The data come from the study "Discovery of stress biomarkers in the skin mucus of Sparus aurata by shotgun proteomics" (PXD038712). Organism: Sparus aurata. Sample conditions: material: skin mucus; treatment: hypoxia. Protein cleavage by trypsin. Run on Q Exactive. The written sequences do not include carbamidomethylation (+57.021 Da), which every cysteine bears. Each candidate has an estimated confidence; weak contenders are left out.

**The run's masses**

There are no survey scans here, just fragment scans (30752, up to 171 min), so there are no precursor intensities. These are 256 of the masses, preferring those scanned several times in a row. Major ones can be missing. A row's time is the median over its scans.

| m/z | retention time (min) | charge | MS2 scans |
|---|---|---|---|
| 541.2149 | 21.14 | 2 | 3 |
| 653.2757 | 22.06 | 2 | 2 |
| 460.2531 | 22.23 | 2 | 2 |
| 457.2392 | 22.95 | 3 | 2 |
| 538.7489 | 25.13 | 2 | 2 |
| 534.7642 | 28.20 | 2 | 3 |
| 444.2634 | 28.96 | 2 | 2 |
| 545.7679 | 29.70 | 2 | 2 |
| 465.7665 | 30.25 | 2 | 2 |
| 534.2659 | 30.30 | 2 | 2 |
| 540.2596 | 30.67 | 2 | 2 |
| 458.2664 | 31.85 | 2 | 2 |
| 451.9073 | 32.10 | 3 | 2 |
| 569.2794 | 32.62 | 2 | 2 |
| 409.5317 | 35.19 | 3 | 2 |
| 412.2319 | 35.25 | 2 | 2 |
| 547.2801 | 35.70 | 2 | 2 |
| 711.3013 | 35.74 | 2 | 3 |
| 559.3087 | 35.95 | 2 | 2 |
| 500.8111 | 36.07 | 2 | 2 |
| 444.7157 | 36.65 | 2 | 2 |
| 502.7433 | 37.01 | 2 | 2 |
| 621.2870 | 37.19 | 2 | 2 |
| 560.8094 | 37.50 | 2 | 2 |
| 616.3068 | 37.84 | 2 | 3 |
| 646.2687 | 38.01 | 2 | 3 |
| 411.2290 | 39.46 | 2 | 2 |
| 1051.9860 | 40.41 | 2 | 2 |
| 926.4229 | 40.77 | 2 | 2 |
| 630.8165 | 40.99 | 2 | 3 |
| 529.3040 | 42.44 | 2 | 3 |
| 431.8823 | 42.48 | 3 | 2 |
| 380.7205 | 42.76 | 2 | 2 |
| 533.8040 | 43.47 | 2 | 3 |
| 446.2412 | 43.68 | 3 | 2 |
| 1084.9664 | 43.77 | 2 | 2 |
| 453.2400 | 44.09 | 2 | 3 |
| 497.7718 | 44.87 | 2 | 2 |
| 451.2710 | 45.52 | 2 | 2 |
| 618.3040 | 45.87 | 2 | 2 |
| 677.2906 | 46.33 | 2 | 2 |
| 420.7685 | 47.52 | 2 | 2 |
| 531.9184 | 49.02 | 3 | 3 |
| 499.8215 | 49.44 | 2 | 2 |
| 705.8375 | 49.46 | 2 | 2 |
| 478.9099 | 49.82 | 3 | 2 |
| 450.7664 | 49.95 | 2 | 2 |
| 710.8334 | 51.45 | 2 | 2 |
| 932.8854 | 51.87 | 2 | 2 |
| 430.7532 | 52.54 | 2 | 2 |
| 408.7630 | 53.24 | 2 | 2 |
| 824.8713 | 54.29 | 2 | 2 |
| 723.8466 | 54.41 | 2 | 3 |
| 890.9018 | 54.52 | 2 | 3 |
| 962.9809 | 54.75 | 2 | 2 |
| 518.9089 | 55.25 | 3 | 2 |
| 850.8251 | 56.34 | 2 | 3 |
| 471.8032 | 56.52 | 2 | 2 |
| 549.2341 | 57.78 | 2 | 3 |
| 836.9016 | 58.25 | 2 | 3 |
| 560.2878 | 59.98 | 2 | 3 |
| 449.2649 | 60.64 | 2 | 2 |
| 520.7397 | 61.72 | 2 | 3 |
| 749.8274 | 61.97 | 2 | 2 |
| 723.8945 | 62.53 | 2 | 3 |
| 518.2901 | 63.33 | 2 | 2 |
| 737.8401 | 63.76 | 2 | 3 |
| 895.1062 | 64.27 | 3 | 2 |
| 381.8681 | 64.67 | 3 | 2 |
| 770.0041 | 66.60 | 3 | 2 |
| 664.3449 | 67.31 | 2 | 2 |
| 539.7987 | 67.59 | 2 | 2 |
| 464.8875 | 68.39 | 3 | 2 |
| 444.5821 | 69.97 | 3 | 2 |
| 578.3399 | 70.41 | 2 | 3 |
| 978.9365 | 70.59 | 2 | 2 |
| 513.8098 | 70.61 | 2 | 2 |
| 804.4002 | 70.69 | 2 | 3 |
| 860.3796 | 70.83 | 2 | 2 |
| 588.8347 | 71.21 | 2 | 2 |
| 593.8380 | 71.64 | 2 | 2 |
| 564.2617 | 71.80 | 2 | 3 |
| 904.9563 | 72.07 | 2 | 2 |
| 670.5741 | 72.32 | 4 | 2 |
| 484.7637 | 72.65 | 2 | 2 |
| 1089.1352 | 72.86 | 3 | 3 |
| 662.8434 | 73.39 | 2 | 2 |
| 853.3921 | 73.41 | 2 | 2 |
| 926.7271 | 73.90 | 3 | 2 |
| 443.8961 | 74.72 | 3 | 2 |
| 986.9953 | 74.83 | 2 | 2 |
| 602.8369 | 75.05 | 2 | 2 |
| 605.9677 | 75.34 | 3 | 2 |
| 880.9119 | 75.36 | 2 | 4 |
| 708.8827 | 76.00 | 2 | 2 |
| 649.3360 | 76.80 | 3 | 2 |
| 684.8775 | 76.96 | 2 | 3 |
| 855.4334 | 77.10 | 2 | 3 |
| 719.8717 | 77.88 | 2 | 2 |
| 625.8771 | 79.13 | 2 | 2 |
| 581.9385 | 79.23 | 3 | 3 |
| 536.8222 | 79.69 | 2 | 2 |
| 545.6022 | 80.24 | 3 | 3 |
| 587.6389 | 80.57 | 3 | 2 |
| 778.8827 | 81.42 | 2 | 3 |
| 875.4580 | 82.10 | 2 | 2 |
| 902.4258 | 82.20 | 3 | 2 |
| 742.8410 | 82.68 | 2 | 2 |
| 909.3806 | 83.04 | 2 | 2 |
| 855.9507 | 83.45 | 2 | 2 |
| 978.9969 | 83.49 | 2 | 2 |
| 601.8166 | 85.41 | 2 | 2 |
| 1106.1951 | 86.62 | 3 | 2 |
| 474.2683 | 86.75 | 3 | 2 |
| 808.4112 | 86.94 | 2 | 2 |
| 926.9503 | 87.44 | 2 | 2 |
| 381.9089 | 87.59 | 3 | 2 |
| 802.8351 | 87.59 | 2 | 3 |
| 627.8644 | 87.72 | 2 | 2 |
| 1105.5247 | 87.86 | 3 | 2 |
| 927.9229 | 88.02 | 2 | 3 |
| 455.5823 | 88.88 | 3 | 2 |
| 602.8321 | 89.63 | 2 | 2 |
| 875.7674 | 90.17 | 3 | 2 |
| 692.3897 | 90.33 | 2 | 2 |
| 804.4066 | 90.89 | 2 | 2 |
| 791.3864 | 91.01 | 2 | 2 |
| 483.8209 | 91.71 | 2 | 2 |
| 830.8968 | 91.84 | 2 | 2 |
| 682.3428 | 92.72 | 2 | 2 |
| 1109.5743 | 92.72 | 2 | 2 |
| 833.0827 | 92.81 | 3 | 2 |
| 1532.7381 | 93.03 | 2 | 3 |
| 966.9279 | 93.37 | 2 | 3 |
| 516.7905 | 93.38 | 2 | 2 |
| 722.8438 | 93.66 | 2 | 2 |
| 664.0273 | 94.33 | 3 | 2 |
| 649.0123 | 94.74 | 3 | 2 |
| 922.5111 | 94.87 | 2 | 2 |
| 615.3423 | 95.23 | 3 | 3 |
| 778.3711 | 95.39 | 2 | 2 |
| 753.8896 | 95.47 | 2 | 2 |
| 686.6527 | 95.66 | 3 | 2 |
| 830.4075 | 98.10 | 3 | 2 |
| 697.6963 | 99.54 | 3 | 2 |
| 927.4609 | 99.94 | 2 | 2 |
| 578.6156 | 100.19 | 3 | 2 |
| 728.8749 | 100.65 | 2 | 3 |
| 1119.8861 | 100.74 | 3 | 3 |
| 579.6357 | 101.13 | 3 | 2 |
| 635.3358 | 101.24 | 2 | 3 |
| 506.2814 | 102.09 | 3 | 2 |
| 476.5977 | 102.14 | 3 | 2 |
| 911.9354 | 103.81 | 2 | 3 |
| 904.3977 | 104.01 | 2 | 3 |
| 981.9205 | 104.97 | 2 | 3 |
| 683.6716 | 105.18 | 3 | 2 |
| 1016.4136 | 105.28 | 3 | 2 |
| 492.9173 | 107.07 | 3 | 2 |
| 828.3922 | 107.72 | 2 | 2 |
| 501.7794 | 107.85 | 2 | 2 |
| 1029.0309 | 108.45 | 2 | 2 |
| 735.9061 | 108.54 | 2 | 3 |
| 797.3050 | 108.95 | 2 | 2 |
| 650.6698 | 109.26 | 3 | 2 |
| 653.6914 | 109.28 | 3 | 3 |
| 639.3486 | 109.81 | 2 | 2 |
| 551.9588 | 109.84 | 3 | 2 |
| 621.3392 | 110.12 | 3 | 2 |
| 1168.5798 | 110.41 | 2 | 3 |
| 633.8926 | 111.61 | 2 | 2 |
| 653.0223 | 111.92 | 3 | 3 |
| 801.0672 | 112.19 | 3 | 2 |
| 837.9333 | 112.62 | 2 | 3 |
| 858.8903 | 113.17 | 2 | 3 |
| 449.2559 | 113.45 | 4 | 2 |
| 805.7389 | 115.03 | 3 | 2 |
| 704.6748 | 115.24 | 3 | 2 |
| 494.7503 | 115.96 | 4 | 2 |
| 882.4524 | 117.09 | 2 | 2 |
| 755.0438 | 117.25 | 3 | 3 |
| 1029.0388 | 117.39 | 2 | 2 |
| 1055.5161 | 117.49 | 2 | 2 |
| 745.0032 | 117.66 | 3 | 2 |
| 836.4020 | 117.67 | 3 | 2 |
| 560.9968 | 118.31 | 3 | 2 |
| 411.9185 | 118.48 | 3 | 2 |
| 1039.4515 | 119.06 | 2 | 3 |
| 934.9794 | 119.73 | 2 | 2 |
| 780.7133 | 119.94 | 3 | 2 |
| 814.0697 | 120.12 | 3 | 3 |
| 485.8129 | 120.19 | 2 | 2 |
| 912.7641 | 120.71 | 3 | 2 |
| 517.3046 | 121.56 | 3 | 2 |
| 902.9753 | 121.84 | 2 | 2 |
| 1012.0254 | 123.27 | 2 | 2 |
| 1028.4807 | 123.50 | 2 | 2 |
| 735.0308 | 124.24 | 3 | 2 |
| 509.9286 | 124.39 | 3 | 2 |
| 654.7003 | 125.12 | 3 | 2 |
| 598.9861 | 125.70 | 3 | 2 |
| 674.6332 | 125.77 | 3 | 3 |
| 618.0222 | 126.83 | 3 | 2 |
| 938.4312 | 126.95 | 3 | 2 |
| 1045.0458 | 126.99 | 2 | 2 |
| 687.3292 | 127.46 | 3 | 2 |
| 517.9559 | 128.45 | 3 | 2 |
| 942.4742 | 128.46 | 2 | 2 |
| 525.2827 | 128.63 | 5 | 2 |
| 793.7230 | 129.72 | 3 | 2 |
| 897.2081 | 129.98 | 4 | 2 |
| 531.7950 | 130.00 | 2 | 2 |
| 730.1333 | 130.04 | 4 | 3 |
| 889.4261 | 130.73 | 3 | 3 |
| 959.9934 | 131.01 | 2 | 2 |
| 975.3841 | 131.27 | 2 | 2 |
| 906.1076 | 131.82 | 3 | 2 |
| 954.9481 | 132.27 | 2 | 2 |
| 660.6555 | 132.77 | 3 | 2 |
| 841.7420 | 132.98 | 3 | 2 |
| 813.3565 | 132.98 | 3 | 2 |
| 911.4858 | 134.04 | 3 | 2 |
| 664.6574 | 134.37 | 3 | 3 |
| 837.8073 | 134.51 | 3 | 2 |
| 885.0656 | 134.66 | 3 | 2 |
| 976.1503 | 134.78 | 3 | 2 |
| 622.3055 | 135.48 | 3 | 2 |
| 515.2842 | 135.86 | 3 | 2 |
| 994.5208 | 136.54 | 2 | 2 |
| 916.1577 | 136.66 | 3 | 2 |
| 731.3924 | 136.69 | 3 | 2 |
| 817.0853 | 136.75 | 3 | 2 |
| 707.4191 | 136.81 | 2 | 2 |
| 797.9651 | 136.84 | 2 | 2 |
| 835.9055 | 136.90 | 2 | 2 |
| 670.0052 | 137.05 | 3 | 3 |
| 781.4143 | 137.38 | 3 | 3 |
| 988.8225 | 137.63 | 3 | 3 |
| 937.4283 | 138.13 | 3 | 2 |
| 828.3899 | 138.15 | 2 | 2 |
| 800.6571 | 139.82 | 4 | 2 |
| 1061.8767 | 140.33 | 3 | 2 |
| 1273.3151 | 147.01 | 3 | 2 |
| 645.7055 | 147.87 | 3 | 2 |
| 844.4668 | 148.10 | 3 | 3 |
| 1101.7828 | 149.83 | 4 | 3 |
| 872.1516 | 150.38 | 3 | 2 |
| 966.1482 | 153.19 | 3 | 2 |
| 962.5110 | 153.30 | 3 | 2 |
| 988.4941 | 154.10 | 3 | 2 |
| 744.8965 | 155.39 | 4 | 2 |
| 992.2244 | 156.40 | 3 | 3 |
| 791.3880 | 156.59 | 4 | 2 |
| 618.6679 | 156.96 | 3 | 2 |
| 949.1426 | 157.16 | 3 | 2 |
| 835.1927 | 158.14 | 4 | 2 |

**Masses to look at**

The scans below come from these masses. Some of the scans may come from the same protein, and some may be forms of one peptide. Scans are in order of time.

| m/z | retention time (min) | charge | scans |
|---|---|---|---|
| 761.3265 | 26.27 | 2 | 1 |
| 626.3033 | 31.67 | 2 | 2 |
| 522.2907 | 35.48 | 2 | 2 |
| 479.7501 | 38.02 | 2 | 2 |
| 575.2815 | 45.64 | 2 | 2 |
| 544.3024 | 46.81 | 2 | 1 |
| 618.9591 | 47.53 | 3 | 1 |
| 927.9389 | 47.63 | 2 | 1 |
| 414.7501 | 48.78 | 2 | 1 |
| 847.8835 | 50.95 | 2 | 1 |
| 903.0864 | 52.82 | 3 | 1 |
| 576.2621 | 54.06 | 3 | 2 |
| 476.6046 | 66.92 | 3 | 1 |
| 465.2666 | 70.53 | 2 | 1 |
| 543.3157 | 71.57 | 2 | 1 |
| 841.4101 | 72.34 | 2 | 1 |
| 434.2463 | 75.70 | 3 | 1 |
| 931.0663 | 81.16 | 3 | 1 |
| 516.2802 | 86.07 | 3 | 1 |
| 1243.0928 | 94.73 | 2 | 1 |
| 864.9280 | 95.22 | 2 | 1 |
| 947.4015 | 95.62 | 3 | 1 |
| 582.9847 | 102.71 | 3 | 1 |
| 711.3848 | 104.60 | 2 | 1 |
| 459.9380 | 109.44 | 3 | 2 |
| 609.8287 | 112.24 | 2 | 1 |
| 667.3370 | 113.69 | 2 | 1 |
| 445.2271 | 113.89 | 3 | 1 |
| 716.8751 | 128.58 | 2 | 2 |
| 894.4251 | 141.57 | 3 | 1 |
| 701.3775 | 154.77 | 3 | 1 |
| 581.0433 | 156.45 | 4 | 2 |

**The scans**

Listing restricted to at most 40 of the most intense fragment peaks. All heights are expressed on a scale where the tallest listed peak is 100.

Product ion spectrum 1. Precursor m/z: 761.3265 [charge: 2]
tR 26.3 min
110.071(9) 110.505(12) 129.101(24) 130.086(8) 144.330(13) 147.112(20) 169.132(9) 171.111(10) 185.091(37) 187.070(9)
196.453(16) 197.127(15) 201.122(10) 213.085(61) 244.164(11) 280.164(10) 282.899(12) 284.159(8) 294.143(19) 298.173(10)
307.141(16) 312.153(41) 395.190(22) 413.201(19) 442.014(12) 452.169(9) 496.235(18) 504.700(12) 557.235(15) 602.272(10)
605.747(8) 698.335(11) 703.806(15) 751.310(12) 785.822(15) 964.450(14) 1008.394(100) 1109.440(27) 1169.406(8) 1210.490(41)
Call: DPVTTPCGHSYCK [99%]
Protein: a variant or close relative of Tripartite motif-containing protein 16-like (A0A671VRY4)
Fragment assignments:
H immonium	110.071
y1-H2O	129.101
y1-NH3	130.086
y1	147.112
int. PV-CO	169.132
a2	185.091
int. PV	197.127
int. VT	201.122
b2	213.085
int. PVT-H2O	280.164
a3	284.159
b3-H2O	294.143
int. PVT	298.173
y2	307.141
b3	312.153
b4-H2O	395.190
b4	413.201
int. PCGH	452.169
b5-H2O	496.235
y8(2+)	504.700
y4	557.235
y10(2+)	605.747
y12(2+)	703.806
y6	751.310
y8	1008.394
y9	1109.440
y10	1210.490

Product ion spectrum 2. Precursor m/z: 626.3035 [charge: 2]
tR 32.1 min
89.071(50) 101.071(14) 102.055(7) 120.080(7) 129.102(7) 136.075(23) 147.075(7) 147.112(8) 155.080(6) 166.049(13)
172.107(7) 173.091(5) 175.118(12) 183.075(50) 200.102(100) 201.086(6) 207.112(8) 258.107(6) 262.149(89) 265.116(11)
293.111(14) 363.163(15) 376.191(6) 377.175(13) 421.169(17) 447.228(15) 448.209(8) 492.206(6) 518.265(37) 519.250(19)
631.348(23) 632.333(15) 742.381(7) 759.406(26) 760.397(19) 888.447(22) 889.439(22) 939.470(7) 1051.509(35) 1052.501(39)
Call: AQYEQIAANSR as its M+1 isotope [45%]; else AQYEQIAAN[Deamidated]SR [35%]; else AQYEQ[Deamidated]IAANSR [10%]
Protein: Keratin 5 (LOC115584555, A0A671UA90) (or a close relative)
Fragment assignments, taking the likeliest candidate:
Q immonium	101.071
E immonium	102.055
Y immonium	136.075
a2	172.107
y1	175.118
b2-NH3	183.075
b2	200.102
int. EQ	258.107
y2	262.149
int. YE-CO	265.116
int. YE	293.111
b3	363.163
y3	376.191
int. QYE	421.169
y4	447.228
b4	492.206
y5	518.265
y6	631.348
y7-NH3	742.381
y7	759.406
y8	888.447
y9	1051.509

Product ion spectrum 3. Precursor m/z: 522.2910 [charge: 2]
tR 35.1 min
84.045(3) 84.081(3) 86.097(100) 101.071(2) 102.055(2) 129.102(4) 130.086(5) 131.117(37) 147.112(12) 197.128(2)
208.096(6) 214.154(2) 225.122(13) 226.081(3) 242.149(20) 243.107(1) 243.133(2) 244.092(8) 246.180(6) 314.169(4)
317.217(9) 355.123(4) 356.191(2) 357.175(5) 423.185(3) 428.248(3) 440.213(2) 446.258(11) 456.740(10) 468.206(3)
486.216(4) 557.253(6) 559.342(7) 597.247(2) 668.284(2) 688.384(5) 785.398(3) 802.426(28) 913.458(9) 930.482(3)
Call: LQNEIEAVK [99%]
Protein: Keratin 5 (LOC115584555, A0A671UA90) (or a close relative)
Fragment assignments:
E-H2O immonium	84.045
K-NH3 immonium	84.081
L/I immonium	86.097
Q immonium	101.071
E immonium	102.055
y1-H2O	129.102
y1-NH3	130.086
y1	147.112
a2	214.154
b2-NH3	225.122
int. NE-H2O	226.081
b2	242.149
int. QN	243.107
int. EI	243.133
int. NE	244.092
y2	246.180
int. IEA	314.169
y3	317.217
b3	356.191
int. NEI	357.175
y4-H2O	428.248
y4	446.258
y8-H2O(2+)	456.740
b4-NH3	468.206
int. NEIE	486.216
y5	559.342
y6	688.384
y7-NH3	785.398
y7	802.426
y8-NH3	913.458
y8	930.482

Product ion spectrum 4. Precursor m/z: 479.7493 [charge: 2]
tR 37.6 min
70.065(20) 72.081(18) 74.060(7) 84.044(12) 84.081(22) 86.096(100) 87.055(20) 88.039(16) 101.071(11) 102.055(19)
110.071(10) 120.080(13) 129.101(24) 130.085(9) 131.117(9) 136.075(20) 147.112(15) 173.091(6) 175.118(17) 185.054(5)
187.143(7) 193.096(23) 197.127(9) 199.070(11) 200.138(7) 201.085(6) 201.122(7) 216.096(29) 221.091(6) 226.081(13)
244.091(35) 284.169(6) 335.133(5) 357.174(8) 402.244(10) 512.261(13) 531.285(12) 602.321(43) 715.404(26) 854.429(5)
Call: NEIAELNR [99%]
Protein: Keratin 5 (LOC115584555, A0A671UA90) (or a close relative)
Fragment assignments:
E-H2O immonium	84.044
L/I immonium	86.096
a1	87.055
E immonium	102.055
int. AE-CO	173.091
y1	175.118
int. AE	201.085
a2	216.096
b2-H2O	226.081
b2	244.091
b3	357.174
y3	402.244
y4	531.285
y5	602.321
y6	715.404

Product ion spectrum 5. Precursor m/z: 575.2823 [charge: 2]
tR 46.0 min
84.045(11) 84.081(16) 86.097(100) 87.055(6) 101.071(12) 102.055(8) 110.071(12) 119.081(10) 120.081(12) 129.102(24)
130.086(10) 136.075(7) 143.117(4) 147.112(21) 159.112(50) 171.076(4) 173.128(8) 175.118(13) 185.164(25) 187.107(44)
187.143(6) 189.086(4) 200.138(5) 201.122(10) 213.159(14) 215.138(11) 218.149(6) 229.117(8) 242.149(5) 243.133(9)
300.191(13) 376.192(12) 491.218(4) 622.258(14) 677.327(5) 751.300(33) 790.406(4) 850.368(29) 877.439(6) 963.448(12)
Call: SVIVEMDNSR [99%]
Protein: Keratin 5 (LOC115584555, A0A671UA90) (or a close relative)
Fragment assignments:
E-H2O immonium	84.045
L/I immonium	86.097
N immonium	87.055
E immonium	102.055
a2	159.112
y1	175.118
int. VI-CO	185.164
b2	187.107
int. VE-CO	201.122
int. VI	213.159
int. VE	229.117
b3	300.191
y3	376.192
y4	491.218
y5	622.258
y6	751.300
y7	850.368
y8	963.448

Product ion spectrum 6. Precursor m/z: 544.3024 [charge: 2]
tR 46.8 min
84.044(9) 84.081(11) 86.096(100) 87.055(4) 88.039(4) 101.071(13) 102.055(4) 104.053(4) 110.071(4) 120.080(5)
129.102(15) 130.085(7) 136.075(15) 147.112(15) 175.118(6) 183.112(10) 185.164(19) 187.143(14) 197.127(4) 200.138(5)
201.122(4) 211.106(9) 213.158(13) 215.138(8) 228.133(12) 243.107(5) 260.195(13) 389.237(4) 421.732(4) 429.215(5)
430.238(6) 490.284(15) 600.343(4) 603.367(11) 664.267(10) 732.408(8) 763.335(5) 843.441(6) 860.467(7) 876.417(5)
Call: LNQEITELK [99%]
Protein: a variant or close relative of Tripartite motif-containing protein 16-like (A0A671VRY4)
Fragment assignments:
E-H2O immonium	84.044
K-NH3 immonium	84.081
L/I immonium	86.096
N immonium	87.055
Q immonium	101.071
E immonium	102.055
y1-H2O	129.102
y1-NH3	130.085
y1	147.112
int. IT-CO	187.143
int. IT-H2O	197.127
a2	200.138
b2-NH3	211.106
int. IT	215.138
b2	228.133
int. NQ	243.107
y2	260.195
y3	389.237
y7-H2O(2+)	421.732
y4	490.284
y5	603.367
y6	732.408
y7-NH3	843.441
y7	860.467

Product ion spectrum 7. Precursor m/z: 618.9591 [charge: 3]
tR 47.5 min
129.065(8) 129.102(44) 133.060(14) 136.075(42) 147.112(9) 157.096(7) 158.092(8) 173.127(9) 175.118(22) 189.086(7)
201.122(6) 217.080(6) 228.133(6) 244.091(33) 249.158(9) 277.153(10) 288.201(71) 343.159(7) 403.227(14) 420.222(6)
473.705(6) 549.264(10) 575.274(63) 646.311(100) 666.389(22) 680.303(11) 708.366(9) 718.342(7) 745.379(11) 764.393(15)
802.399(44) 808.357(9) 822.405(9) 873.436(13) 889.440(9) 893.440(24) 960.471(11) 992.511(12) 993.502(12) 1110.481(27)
Call: KYQEMQSSAGVAGDDLR [99%]
Protein: Keratin 5 (LOC115584555, A0A671UA90) (or a close relative)
Fragment assignments:
int. AG	129.065
int. GV-CO	129.102
Y immonium	136.075
int. GV	157.096
y1-NH3	158.092
y1	175.118
int. AGV	228.133
int. AGD	244.091
y2	288.201
int. VAGD	343.159
y3	403.227
b3	420.222
b4	549.264
y5	575.274
y6	646.311
b5	680.303
y7	745.379
y8	802.399
b6	808.357
y9	873.436
y10	960.471
b10	1110.481

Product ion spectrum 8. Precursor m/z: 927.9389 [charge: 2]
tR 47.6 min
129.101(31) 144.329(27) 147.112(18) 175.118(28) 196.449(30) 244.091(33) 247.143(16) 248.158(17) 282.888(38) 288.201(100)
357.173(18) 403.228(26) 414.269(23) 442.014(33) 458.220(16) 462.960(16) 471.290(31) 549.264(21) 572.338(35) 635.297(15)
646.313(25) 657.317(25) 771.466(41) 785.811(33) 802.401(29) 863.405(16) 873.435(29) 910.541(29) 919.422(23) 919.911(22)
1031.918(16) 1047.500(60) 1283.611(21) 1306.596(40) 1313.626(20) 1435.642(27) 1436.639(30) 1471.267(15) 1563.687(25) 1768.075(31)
The same neutral mass as scan 7, in a different charge state and at about the same time. Recurring here: scan 7's b4, y1, y2, y3, y6, y8 and y9.
Call: KYQEMQSSAGVAGDDLR [99%]
Protein: Keratin 5 (LOC115584555, A0A671UA90) (or a close relative)
Fragment assignments:
y1	175.118
int. AGD	244.091
y2	288.201
y3	403.228
b4	549.264
y6	646.313
y8	802.401
y9	873.435
precursor-NH3(2+)	919.422
y11	1047.500
y13	1306.596
y14	1435.642
y14 isotope	1436.639
y15	1563.687

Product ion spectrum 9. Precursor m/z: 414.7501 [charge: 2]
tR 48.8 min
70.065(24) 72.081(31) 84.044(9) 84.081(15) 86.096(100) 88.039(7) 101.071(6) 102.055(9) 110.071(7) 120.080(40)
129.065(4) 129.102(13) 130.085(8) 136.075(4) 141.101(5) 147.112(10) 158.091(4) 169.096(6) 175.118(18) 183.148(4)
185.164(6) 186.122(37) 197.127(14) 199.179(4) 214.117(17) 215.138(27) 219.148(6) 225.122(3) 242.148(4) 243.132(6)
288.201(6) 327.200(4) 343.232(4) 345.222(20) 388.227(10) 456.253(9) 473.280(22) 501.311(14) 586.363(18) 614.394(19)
Call: EIIQGLR [98%]
Protein: glutamine--fructose-6-phosphate transaminase (isomerizing) (GFPT1, A0A671UJ77)
Fragment assignments:
E-H2O immonium	84.044
L/I immonium	86.096
Q immonium	101.071
a1	102.055
y1-NH3	158.091
y1	175.118
a2	215.138
b2-H2O	225.122
int. IQ	242.148
b2	243.132
y2	288.201
y3	345.222
y4-NH3	456.253
y4	473.280
y5	586.363

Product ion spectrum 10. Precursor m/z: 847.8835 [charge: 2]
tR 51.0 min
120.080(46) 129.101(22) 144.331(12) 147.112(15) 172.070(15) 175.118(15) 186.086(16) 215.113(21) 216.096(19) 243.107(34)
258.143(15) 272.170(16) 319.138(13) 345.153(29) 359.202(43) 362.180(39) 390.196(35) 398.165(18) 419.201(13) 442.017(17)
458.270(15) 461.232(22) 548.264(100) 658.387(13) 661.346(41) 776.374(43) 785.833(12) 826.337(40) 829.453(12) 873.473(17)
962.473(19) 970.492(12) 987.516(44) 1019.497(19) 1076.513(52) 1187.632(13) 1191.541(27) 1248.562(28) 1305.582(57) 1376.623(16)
Call: unidentified
A peptide near this m/z would explain some peaks: TNSGSHGNAPANDESINTNSLVSPR (3+), giving y1 175.118, b2 216.096, y2 272.170, y3 359.202, y4 458.270, y6 658.387, y8 873.473, y9 987.516, y11 1187.632

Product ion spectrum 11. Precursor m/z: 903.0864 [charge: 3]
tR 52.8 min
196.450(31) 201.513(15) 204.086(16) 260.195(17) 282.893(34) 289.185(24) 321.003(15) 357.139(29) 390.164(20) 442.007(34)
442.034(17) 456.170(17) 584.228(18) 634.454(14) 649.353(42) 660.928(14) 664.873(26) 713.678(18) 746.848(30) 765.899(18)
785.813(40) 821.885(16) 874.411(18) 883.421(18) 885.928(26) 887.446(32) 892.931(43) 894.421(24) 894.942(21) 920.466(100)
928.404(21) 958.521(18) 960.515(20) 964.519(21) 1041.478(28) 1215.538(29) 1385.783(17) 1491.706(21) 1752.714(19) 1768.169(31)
Call: no reliable match

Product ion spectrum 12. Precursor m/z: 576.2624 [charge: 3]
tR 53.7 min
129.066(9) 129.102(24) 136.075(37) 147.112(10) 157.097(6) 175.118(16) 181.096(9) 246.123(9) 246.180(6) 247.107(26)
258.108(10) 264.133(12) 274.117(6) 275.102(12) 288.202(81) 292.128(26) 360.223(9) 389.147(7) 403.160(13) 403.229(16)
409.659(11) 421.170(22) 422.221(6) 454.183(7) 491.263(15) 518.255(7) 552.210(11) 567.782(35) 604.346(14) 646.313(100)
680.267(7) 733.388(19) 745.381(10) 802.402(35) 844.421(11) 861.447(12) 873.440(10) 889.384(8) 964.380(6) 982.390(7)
Compared with scan 7, the neutral mass is about 128.09 Da lighter. Recurring here: scan 7's y1, y2, y3, y6, y7, y8 and y9. Shifted by that mass: that scan's b3 to 292.128 (b2 here), b4 to 421.170 (b3 here), b5 to 552.210 (b4 here), b6 to 680.267 (b5 here), b10 to 982.390 (b9 here).
Call: YQEMQSSAGVAGDDLR [99%]
Protein: Keratin 5 (LOC115584555, A0A671UA90) (or a close relative)
Fragment assignments:
int. AG	129.066
int. GV-CO	129.102
Y immonium	136.075
int. GV	157.097
y1	175.118
int. QE	258.108
a2	264.133
b2-H2O	274.117
b2-NH3	275.102
y2	288.202
b2	292.128
int. QEM	389.147
b3-H2O	403.160
y3	403.229
b3	421.170
y4	518.255
b4	552.210
y6	646.313
b5	680.267
y7	745.381
y8	802.402
y9	873.440
b9-H2O	964.380
b9	982.390

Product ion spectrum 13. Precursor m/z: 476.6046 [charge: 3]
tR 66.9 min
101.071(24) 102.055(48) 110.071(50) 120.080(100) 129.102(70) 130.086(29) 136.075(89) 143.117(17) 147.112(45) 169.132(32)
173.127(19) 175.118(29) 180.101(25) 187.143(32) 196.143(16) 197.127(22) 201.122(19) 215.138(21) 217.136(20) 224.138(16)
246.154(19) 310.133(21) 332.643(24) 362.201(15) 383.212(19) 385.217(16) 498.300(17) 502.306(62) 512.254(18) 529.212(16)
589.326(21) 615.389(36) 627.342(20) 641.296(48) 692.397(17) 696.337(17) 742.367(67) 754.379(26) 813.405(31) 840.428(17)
Call: IRDLEDALQRAK [99%]
Protein: Keratin 5 (LOC115584555, A0A671UA90) (or a close relative)
Fragment assignments:
Q immonium	101.071
E immonium	102.055
y1-H2O	129.102
y1-NH3	130.086
y1	147.112
y2-NH3	201.122
b3	385.217
b4	498.300
y4	502.306
y5	615.389
b5	627.342
b6	742.367
b7	813.405
Another precursor seems to contribute: QLVPQRDQALIEEHAR (4+), giving y1 175.118, y2 246.154, y3 383.212, y4 512.254, y5 641.296, y6 754.379

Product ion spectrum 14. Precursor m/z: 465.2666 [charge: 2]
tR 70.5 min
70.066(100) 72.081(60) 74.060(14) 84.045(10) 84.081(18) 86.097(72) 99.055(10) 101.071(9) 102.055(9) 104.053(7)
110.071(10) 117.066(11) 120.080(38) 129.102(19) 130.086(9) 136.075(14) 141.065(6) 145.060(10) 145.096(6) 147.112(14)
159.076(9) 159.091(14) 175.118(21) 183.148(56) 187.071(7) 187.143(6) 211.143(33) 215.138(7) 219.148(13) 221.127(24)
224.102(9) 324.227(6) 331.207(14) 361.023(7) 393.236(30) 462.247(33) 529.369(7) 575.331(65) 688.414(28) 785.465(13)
Call: GSPLLMGVR [99%]
Protein: glutamine--fructose-6-phosphate transaminase (isomerizing) (GFPT1, A0A671UJ77)
Fragment assignments:
P immonium	70.066
V immonium	72.081
L/I immonium	86.097
M immonium	104.053
a2	117.066
b2	145.060
y1	175.118
int. PL-CO	183.148
int. PL	211.143
b3-H2O	224.102
int. PLL	324.227
y3	331.207
y7(2+)	393.236
y4	462.247
y5	575.331
y6	688.414
y7	785.465

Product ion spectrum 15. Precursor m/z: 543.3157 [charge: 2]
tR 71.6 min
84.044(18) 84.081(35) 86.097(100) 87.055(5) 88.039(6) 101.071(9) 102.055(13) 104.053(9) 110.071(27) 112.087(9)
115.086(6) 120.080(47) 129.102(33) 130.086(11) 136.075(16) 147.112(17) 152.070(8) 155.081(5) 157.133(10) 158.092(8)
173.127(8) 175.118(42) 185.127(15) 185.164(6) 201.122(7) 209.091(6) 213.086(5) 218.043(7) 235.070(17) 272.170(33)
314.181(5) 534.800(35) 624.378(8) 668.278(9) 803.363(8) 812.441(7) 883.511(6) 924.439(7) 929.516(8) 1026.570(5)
Call: RGSPLLMGVR [90%]
Protein: glutamine--fructose-6-phosphate transaminase (isomerizing) (GFPT1, A0A671UJ77)
Fragment assignments:
L/I immonium	86.097
M immonium	104.053
R-NH3 immonium	112.087
y1-NH3	158.092
y1	175.118
y3-NH3	314.181
precursor-NH3(2+)	534.800
b6	624.378
b8	812.441
y9	929.516

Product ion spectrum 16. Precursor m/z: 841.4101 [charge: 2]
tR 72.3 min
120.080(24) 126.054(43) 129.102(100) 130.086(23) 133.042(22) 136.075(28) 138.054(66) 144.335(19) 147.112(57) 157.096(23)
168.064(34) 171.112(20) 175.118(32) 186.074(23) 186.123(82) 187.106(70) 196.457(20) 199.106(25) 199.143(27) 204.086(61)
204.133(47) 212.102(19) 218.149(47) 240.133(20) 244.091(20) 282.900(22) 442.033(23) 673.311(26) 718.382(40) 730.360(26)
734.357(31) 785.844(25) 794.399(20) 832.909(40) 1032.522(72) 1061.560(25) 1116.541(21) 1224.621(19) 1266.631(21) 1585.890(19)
Call: DVDGAYMNKVELEAK [90%]
Protein: Keratin 5 (LOC115584555, A0A671UA90) (or a close relative)
Fragment assignments:
y1-H2O	129.102
y1-NH3	130.086
Y immonium	136.075
y1	147.112
a2	187.106
y2	218.149
int. DGA	244.091
y13(2+)	734.357
y9	1061.560
y10	1224.621

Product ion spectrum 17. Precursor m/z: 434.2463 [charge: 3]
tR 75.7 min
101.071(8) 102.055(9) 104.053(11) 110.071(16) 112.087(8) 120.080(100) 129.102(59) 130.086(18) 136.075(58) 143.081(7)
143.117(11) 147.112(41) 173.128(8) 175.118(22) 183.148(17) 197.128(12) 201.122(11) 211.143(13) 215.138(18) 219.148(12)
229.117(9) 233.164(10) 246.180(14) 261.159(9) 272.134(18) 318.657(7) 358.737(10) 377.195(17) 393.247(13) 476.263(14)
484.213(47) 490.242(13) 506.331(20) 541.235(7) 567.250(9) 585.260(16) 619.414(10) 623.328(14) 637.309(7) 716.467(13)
Call: RDPDTPIIFVK [99%]
Protein: Villin like (VILL, A0A671X070)
Fragment assignments:
R-NH3 immonium	112.087
F immonium	120.080
y1-H2O	129.102
y1-NH3	130.086
y1	147.112
int. PI-CO	183.148
y3(2+)	197.128
int. PI	211.143
int. IF-CO	233.164
y2	246.180
int. IF	261.159
b2	272.134
y6(2+)	358.737
y3	393.247
b4	484.213
y4	506.331
b5-H2O	567.250
b5	585.260
y5	619.414
y6	716.467

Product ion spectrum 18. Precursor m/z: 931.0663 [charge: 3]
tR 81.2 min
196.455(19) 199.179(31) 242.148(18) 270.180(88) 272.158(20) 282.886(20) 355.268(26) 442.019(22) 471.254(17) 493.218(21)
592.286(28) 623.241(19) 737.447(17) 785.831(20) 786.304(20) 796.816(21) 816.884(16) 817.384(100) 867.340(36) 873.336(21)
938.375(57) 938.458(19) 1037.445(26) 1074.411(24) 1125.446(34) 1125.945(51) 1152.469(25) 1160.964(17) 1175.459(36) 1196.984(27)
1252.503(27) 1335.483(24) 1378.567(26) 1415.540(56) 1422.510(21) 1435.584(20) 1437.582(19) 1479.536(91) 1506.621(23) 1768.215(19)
Call: TGLQAAPADHCYAGPEDVACDVCTGR [90%]
Protein: a variant or close relative of Tripartite motif-containing protein 16-like (A0A671VRY4)
Fragment assignments:
b3	272.158
b5	471.254
y4	493.218
y5	592.286
y7	867.340
y8	938.375
y9	1037.445
y20(2+)	1125.446
y20(2+) isotope	1125.945
y10	1152.469
y21(2+)	1160.964
y12	1378.567
y13	1435.584
y14	1506.621

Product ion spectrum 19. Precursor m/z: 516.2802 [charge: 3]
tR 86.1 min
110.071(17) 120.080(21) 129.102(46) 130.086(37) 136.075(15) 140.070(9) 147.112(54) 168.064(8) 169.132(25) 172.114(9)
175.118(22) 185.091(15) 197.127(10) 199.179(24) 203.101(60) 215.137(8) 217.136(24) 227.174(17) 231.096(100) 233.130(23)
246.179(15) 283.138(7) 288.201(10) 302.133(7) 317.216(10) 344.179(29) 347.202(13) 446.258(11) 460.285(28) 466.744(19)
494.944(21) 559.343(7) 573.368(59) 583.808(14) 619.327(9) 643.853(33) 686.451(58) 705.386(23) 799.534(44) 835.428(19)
Relative to scan 3, the neutral mass is about 503.25 Da heavier. Shared peaks include scan 3's y1, y2, y3, y4 and y5.
Call: M[Oxidation]ISRLQNEIEAVK [99%]
Protein: Keratin 5 (LOC115584555, A0A671UA90) (or a close relative)
Fragment assignments:
y1-H2O	129.102
y1-NH3	130.086
y1	147.112
b2-CH4SO	197.127
a2	233.130
y2	246.179
y3	317.216
y4	446.258
precursor-CH4SO(3+)	494.944
y5	559.343
y11(2+)	643.853
Another precursor seems to contribute: TEIIILATR (2+), giving y1 175.118, b2 231.096, b3 344.179, y3 347.202, y4 460.285, y5 573.368, y6 686.451, y7 799.534

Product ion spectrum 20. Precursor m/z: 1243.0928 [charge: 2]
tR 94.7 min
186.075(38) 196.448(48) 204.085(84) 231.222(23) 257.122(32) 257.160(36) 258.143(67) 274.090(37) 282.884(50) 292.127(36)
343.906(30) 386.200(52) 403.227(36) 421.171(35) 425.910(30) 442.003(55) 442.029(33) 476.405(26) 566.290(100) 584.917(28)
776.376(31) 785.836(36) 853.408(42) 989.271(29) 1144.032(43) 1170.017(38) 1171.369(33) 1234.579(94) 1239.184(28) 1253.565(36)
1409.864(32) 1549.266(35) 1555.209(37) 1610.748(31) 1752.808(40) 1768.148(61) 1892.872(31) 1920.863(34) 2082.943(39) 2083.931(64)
Call: AQYEQIAANSRAEAETWYQQK [90%]
Protein: Keratin 5 (LOC115584555, A0A671UA90) (or a close relative)
Fragment assignments:
int. AAN	257.122
y2-H2O	257.160
y2-NH3	258.143
y3-NH3	386.200
y3	403.227
int. QYE	421.171
y4	566.290
y6	853.408
b20(2+)	1170.017
precursor-NH3(2+)	1234.579
y10	1253.565
y13	1610.748
y15	1752.808
b18	2082.943
b18 isotope	2083.931

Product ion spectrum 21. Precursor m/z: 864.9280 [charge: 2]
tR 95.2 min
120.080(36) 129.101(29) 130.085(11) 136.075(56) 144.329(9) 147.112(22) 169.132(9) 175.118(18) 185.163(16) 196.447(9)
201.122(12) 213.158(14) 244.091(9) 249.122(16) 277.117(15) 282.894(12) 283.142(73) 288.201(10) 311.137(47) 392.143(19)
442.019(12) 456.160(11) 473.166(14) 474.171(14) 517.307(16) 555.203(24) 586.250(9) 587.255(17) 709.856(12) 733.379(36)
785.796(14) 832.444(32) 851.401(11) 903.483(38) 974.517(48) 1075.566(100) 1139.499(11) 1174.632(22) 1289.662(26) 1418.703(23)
Call: YFEDVTAAVSEVRDK [99%]
Protein: Tripartite motif-containing protein 16-like (A0A671VRY4)
Fragment assignments:
F immonium	120.080
y1-H2O	129.101
y1-NH3	130.085
Y immonium	136.075
y1	147.112
int. VT	201.122
int. FE-CO	249.122
int. FE	277.117
a2	283.142
b2	311.137
int. FED	392.143
y4	517.307
b4	555.203
y13(2+)	709.856
y6	733.379
y7	832.444
y8	903.483
y9	974.517
y10	1075.566
y11	1174.632
y12	1289.662
y13	1418.703

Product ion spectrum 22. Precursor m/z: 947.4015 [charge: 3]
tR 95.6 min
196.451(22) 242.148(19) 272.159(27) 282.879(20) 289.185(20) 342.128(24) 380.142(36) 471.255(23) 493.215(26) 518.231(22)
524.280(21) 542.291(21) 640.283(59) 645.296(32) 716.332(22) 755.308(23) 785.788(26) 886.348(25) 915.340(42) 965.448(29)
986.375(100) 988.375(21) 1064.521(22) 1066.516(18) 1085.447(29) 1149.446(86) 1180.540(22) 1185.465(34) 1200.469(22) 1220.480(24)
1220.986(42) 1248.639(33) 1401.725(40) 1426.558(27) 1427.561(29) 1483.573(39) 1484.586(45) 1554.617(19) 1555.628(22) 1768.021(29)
Call: TGLQAAPADHCYAGPEDVACDFCTGR as its M+1 isotope [90%]
Protein: a variant or close relative of Tripartite motif-containing protein 16-like (A0A671VRY4)
Fragment assignments:
int. LQ	242.148
b3	272.159
int. PED	342.128
b5	471.255
y4	493.215
b6-H2O	524.280
b6	542.291
y5	640.283
y6	755.308
y7	915.340
y8	986.375
y9	1085.447
y20(2+)	1149.446
y10	1200.469
y22(2+)	1220.480
y22(2+) isotope	1220.986
y12	1426.558
y12 isotope	1427.561
y13	1483.573
y13 isotope	1484.586
y14	1554.617
y14 isotope	1555.628

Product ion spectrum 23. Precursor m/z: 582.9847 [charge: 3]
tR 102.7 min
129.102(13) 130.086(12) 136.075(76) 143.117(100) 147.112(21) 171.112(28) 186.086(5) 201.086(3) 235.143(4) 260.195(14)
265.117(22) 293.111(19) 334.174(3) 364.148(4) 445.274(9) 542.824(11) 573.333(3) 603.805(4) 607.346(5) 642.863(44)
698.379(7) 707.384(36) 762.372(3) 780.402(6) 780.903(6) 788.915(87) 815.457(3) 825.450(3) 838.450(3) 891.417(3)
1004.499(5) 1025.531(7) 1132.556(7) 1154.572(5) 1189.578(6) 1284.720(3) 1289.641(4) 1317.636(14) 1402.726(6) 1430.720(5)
Call: AVYEAELRELQGQIK [99%]
Protein: Keratin 5 (LOC115584555, A0A671UA90) (or a close relative)
Fragment assignments:
y1-H2O	129.102
y1-NH3	130.086
Y immonium	136.075
a2	143.117
y1	147.112
b2	171.112
int. QG	186.086
int. EA	201.086
y2	260.195
int. YE-CO	265.117
int. YE	293.111
b3	334.174
int. YEA	364.148
y4	445.274
y9(2+)	542.824
y5	573.333
y10(2+)	607.346
y11(2+)	642.863
y12-H2O(2+)	698.379
y12(2+)	707.384
y13-NH3(2+)	780.402
y13-NH3(2+) isotope	780.903
y13(2+)	788.915
y7	815.457
y14(2+)	838.450
y11	1284.720

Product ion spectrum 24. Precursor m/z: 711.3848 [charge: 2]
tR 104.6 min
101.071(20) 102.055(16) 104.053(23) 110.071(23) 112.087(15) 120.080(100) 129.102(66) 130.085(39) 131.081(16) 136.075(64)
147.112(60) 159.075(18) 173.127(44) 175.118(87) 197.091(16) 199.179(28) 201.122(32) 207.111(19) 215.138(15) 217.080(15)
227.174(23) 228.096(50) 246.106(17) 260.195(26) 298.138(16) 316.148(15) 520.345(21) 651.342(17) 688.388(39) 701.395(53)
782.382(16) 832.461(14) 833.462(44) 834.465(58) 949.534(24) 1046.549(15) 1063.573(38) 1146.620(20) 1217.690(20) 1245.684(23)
Call: ASSLNTNDVFLLK [99%]
Protein: Villin like (VILL, A0A671X070)
Fragment assignments:
F immonium	120.080
y1-H2O	129.102
y1-NH3	130.085
a2	131.081
y1	147.112
b2	159.075
b3-H2O	228.096
b3	246.106
y2	260.195
y4	520.345
y8	949.534
y9-NH3	1046.549
y9	1063.573
y11-H2O	1245.684

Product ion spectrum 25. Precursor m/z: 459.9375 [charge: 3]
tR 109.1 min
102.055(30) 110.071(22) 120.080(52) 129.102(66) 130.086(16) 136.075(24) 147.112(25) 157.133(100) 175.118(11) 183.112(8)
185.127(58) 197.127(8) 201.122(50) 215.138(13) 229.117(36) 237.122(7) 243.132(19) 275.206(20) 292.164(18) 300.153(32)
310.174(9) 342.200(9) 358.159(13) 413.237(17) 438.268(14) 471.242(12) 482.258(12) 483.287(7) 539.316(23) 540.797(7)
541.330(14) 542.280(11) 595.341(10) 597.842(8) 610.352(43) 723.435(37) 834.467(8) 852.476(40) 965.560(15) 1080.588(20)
Call: LALDIEIATYKK [99%]
Protein: Keratin 5 (LOC115584555, A0A671UA90) (or a close relative)
Fragment assignments:
E immonium	102.055
y1-H2O	129.102
y1-NH3	130.086
Y immonium	136.075
y1	147.112
a2	157.133
b2	185.127
int. LD-CO	201.122
int. IE-CO	215.138
int. LD	229.117
int. IE	243.132
y2	275.206
int. YK	292.164
int. ALD	300.153
int. LDI	342.200
int. DIE	358.159
b4	413.237
y3	438.268
int. LDIE	471.242
y8(2+)	483.287
y4	539.316
y9(2+)	540.797
y5	610.352
y6	723.435
y7-H2O	834.467
y7	852.476
y8	965.560
y9	1080.588

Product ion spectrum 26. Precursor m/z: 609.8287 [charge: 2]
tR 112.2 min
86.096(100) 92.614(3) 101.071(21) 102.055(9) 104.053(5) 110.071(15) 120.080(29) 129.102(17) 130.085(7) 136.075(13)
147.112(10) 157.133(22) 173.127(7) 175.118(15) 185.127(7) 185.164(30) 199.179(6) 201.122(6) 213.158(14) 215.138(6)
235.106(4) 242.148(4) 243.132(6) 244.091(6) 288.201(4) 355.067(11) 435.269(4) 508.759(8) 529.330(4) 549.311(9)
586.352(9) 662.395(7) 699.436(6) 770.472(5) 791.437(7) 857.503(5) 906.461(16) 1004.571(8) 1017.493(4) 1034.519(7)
Call: ALQDEINFLR [99%]
Protein: Keratin 5 (LOC115584555, A0A671UA90) (or a close relative)
Fragment assignments:
L/I immonium	86.096
Q immonium	101.071
E immonium	102.055
F immonium	120.080
a2	157.133
y1	175.118
b2	185.127
int. EI-CO	215.138
int. LQ	242.148
int. EI	243.132
int. QD	244.091
y2	288.201
y3	435.269
y8-H2O(2+)	508.759
y4	549.311
y5	662.395
y6	791.437
y7	906.461
y8-NH3	1017.493
y8	1034.519

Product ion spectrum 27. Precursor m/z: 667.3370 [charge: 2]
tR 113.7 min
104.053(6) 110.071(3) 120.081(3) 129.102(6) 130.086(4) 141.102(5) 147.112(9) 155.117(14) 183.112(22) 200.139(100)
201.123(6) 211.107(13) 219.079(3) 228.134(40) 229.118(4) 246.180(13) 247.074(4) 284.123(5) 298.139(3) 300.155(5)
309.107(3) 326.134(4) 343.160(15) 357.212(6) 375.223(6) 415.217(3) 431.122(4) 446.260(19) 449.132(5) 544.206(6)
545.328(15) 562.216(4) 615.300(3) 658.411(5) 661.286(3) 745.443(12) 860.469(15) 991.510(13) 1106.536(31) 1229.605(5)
Call: NLDMDSIVAEVK [99%]
Protein: Keratin 5 (LOC115584555, A0A671UA90) (or a close relative)
Fragment assignments:
M immonium	104.053
y1-H2O	129.102
y1-NH3	130.086
y1	147.112
int. SI-H2O	183.112
a2	200.139
int. SI	201.123
b2-NH3	211.107
int. DM-CO	219.079
b2	228.134
int. LD	229.118
y2	246.180
int. DM	247.074
int. VAE	300.155
b3-NH3	326.134
b3	343.160
y3-H2O	357.212
y3	375.223
int. DSIV	415.217
y4	446.260
int. DMDS	449.132
y5	545.328
y6	658.411
y7	745.443
y8	860.469
y9	991.510
y10	1106.536

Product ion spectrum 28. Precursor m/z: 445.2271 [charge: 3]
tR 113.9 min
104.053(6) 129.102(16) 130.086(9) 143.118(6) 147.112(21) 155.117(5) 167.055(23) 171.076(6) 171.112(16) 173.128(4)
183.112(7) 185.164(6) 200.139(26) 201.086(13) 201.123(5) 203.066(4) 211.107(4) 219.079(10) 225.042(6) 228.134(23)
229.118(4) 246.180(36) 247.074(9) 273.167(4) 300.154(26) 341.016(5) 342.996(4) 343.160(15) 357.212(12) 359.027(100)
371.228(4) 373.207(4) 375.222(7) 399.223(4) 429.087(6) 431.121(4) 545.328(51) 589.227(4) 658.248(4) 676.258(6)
Same neutral mass as scan 27, in a different charge state and at about the same time. Shared peaks include that scan's b2, b3, y1, y2, y3 and y5.
Call: NLDMDSIVAEVK [99%]
Protein: Keratin 5 (LOC115584555, A0A671UA90) (or a close relative)
Fragment assignments:
M immonium	104.053
y1-H2O	129.102
y1-NH3	130.086
int. VA-CO	143.118
y1	147.112
int. VA	171.112
int. SI-CO	173.128
int. SI-H2O	183.112
a2	200.139
int. AE	201.086
int. SI	201.123
int. DS	203.066
b2-NH3	211.107
int. DM-CO	219.079
b2	228.134
int. LD	229.118
y2	246.180
int. DM	247.074
y5(2+)	273.167
int. VAE	300.154
b3	343.160
y3-H2O	357.212
int. SIVA	371.228
y3	375.222
int. VAEV	399.223
y5	545.328
b5	589.227
b6-H2O	658.248
b6	676.258

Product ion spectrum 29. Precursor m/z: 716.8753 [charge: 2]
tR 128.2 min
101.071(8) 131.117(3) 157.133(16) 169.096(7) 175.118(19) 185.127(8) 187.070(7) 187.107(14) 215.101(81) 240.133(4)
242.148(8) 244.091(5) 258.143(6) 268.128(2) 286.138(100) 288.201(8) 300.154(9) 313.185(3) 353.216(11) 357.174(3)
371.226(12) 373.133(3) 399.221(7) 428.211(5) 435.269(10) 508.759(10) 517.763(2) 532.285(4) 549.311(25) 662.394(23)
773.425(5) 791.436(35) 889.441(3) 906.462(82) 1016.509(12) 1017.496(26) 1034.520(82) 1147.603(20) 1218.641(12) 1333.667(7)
Relative to scan 26, the neutral mass is about 214.09 Da heavier. Recurring here: scan 26's y1, y2, y3, y4, y5, y6, y7 and y8. Moved by the same mass: that scan's b2 to 399.221 (b4 here).
Call: VDALQDEINFLR [99%]
Protein: Keratin 5 (LOC115584555, A0A671UA90) (or a close relative)
Fragment assignments:
Q immonium	101.071
int. AL-CO	157.133
y1	175.118
int. AL	185.127
int. DA	187.070
a2	187.107
b2	215.101
int. LQ	242.148
int. QD	244.091
a3	258.143
b3-H2O	268.128
b3	286.138
y2	288.201
int. DAL	300.154
int. ALQ	313.185
int. LQD	357.174
a4	371.226
int. QDE	373.133
b4	399.221
int. DALQ	428.211
y3	435.269
y8-H2O(2+)	508.759
y8(2+)	517.763
y4-NH3	532.285
y4	549.311
y5	662.394
y6-H2O	773.425
y6	791.436
y7-NH3	889.441
y7	906.462
y8-H2O	1016.509
y8-NH3	1017.496
y8	1034.520
y9	1147.603
y10	1218.641
y11	1333.667

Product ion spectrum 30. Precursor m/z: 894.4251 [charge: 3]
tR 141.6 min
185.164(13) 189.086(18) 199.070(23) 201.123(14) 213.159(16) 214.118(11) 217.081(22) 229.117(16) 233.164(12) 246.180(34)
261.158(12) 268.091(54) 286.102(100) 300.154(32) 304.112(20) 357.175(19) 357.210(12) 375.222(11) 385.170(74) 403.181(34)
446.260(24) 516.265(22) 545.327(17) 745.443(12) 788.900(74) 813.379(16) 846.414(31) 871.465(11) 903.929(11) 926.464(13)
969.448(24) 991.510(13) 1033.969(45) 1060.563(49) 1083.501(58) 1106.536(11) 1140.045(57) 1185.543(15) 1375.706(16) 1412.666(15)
Against scan 28, the neutral mass is about 1347.59 Da heavier. Shared peaks include that scan's y2, y3 and y5.
Call: DTSVIVEMDN[Deamidated]SRNLDMDSIVAEVK [90%]; else DTSVIVEMDNSRN[Deamidated]LDMDSIVAEVK [5%]
Protein: Keratin 5 (LOC115584555, A0A671UA90) (or a close relative)
Fragment assignments, taking the likeliest candidate:
int. VI-CO	185.164
a2	189.086
b2-H2O	199.070
int. SI	201.123
int. VI	213.159
b2	217.081
int. VE	229.117
y2	246.180
b3-H2O	286.102
int. VAE	300.154
b3	304.112
y3-H2O	357.210
y3	375.222
b4-H2O	385.170
b4	403.181
y4	446.260
b5	516.265
y5	545.327
y7	745.443
y14(2+)	788.900
y15(2+)	846.414
y16(2+)	903.929
y17(2+)	969.448
y9	991.510
y18(2+)	1033.969
y19(2+)	1083.501
y10	1106.536
y20(2+)	1140.045

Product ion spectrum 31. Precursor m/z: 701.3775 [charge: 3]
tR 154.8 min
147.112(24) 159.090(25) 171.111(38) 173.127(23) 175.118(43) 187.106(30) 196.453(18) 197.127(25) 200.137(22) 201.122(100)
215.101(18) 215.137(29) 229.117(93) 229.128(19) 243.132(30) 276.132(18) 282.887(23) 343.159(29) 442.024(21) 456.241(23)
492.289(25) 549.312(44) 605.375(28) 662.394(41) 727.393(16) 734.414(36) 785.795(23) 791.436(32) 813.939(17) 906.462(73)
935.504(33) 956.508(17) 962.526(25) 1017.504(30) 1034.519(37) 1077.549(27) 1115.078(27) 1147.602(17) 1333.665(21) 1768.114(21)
Compared with scan 29, the neutral mass is about 669.37 Da heavier. The peaks in common include that scan's y1, y4, y5, y6, y7, y8, y9 and y11.
Call: VELEAKVDALQDEINFLR [99%]
Protein: Keratin 5 (LOC115584555, A0A671UA90) (or a close relative)
Fragment assignments:
y1	175.118
int. VD-CO	187.106
int. AK	200.137
a2	201.122
int. VD	215.101
int. EL-CO	215.137
b2	229.117
int. EL	243.132
y4	549.312
y5	662.394
y6	791.436
y7	906.462
y8	1034.519
y9	1147.602
y11	1333.665

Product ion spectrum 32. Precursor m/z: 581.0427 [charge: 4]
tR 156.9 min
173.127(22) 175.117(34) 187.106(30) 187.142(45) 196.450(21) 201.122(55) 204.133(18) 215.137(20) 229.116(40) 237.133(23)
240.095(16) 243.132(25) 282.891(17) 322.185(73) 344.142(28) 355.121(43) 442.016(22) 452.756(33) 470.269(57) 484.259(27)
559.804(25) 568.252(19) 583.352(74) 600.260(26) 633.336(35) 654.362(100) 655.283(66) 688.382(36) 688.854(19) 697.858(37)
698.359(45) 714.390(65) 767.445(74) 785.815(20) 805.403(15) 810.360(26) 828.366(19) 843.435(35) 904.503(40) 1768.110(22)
Call: QQDLDLDVEFDVHLGIAHTR [99%]
Protein: glutamine--fructose-6-phosphate transaminase (isomerizing) (GFPT1, A0A671UJ77)
Fragment assignments:
y1	175.117
b2-NH3	240.095
int. IAH	322.185
int. DLD	344.142
b3-NH3	355.121
y8(2+)	452.756
y4	484.259
y10(2+)	559.804
b5	600.260
y11(2+)	633.336
y6	654.362
y12-H2O(2+)	688.854
y12(2+)	697.858
y12(2+) isotope	698.359
y7	767.445
b7-H2O	810.360
b7	828.366
y8	904.503

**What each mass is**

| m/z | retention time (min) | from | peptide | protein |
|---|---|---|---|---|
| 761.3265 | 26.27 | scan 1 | DPVTTPCGHSYCK | a variant or close relative of Tripartite motif-containing protein 16-like (A0A671VRY4) |
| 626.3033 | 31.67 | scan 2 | AQYEQIAANSR as its M+1 isotope (modification uncertain) | Keratin 5 (A0A671UA90) (or a close relative) |
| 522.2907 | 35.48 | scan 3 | LQNEIEAVK | Keratin 5 (A0A671UA90) (or a close relative) |
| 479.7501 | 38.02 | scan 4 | NEIAELNR | Keratin 5 (A0A671UA90) (or a close relative) |
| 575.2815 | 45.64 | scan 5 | SVIVEMDNSR | Keratin 5 (A0A671UA90) (or a close relative) |
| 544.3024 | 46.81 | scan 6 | LNQEITELK | a variant or close relative of Tripartite motif-containing protein 16-like (A0A671VRY4) |
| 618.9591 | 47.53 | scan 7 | KYQEMQSSAGVAGDDLR | Keratin 5 (A0A671UA90) (or a close relative) |
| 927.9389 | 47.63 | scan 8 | KYQEMQSSAGVAGDDLR | Keratin 5 (A0A671UA90) (or a close relative) |
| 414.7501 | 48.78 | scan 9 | EIIQGLR | GFPT1 |
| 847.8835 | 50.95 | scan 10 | no label | - |
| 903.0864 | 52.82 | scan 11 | no label | - |
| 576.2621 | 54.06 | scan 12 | YQEMQSSAGVAGDDLR | Keratin 5 (A0A671UA90) (or a close relative) |
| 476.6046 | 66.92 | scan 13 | IRDLEDALQRAK | Keratin 5 (A0A671UA90) (or a close relative) |
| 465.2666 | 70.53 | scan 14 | GSPLLMGVR | GFPT1 |
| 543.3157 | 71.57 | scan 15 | RGSPLLMGVR | GFPT1 |
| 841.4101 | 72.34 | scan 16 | DVDGAYMNKVELEAK | Keratin 5 (A0A671UA90) (or a close relative) |
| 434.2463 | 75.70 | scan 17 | RDPDTPIIFVK | VILL |
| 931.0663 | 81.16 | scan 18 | TGLQAAPADHCYAGPEDVACDVCTGR | a variant or close relative of Tripartite motif-containing protein 16-like (A0A671VRY4) |
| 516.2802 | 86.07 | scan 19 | M[Oxidation]ISRLQNEIEAVK | Keratin 5 (A0A671UA90) (or a close relative) |
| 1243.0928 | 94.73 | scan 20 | AQYEQIAANSRAEAETWYQQK | Keratin 5 (A0A671UA90) (or a close relative) |
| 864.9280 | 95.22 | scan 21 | YFEDVTAAVSEVRDK | Tripartite motif-containing protein 16-like (A0A671VRY4) |
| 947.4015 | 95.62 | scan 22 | TGLQAAPADHCYAGPEDVACDFCTGR as its M+1 isotope | a variant or close relative of Tripartite motif-containing protein 16-like (A0A671VRY4) |
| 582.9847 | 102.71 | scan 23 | AVYEAELRELQGQIK | Keratin 5 (A0A671UA90) (or a close relative) |
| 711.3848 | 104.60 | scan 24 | ASSLNTNDVFLLK | VILL |
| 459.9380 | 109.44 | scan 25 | LALDIEIATYKK | Keratin 5 (A0A671UA90) (or a close relative) |
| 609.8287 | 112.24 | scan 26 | ALQDEINFLR | Keratin 5 (A0A671UA90) (or a close relative) |
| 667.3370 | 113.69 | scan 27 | NLDMDSIVAEVK | Keratin 5 (A0A671UA90) (or a close relative) |
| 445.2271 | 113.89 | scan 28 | NLDMDSIVAEVK | Keratin 5 (A0A671UA90) (or a close relative) |
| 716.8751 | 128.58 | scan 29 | VDALQDEINFLR | Keratin 5 (A0A671UA90) (or a close relative) |
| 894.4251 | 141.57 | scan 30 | DTSVIVEMDN[Deamidated]SRNLDMDSIVAEVK (site uncertain) | Keratin 5 (A0A671UA90) (or a close relative) |
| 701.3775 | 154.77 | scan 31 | VELEAKVDALQDEINFLR | Keratin 5 (A0A671UA90) (or a close relative) |
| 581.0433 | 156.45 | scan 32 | QQDLDLDVEFDVHLGIAHTR | GFPT1 |

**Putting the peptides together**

- Scans 1, 6, 18, 21 and 22: 5 peptides of Tripartite motif-containing protein 16-like (A0A671VRY4) or of its close relatives.
- Scans 2, 3, 4, 5, 7, 8, 12, 13, 16, 19, 20, 23, 25, 26, 27, 28, 29, 30 and 31: 17 peptides of Keratin 5 (LOC115584555, A0A671UA90). These scans cover residues 266-368, 372-392, 420-431 and 449-460 of its 561 residues.
- Scans 9, 14, 15 and 32: 4 peptides of glutamine--fructose-6-phosphate transaminase (isomerizing) (GFPT1, A0A671UJ77). These scans cover residues 76-95, 203-212 and 506-512 of its 682 residues.
- Scans 17 and 24: 2 peptides of Villin like (VILL, A0A671X070). These scans cover residues 536-548 and 688-698 of its 857 residues.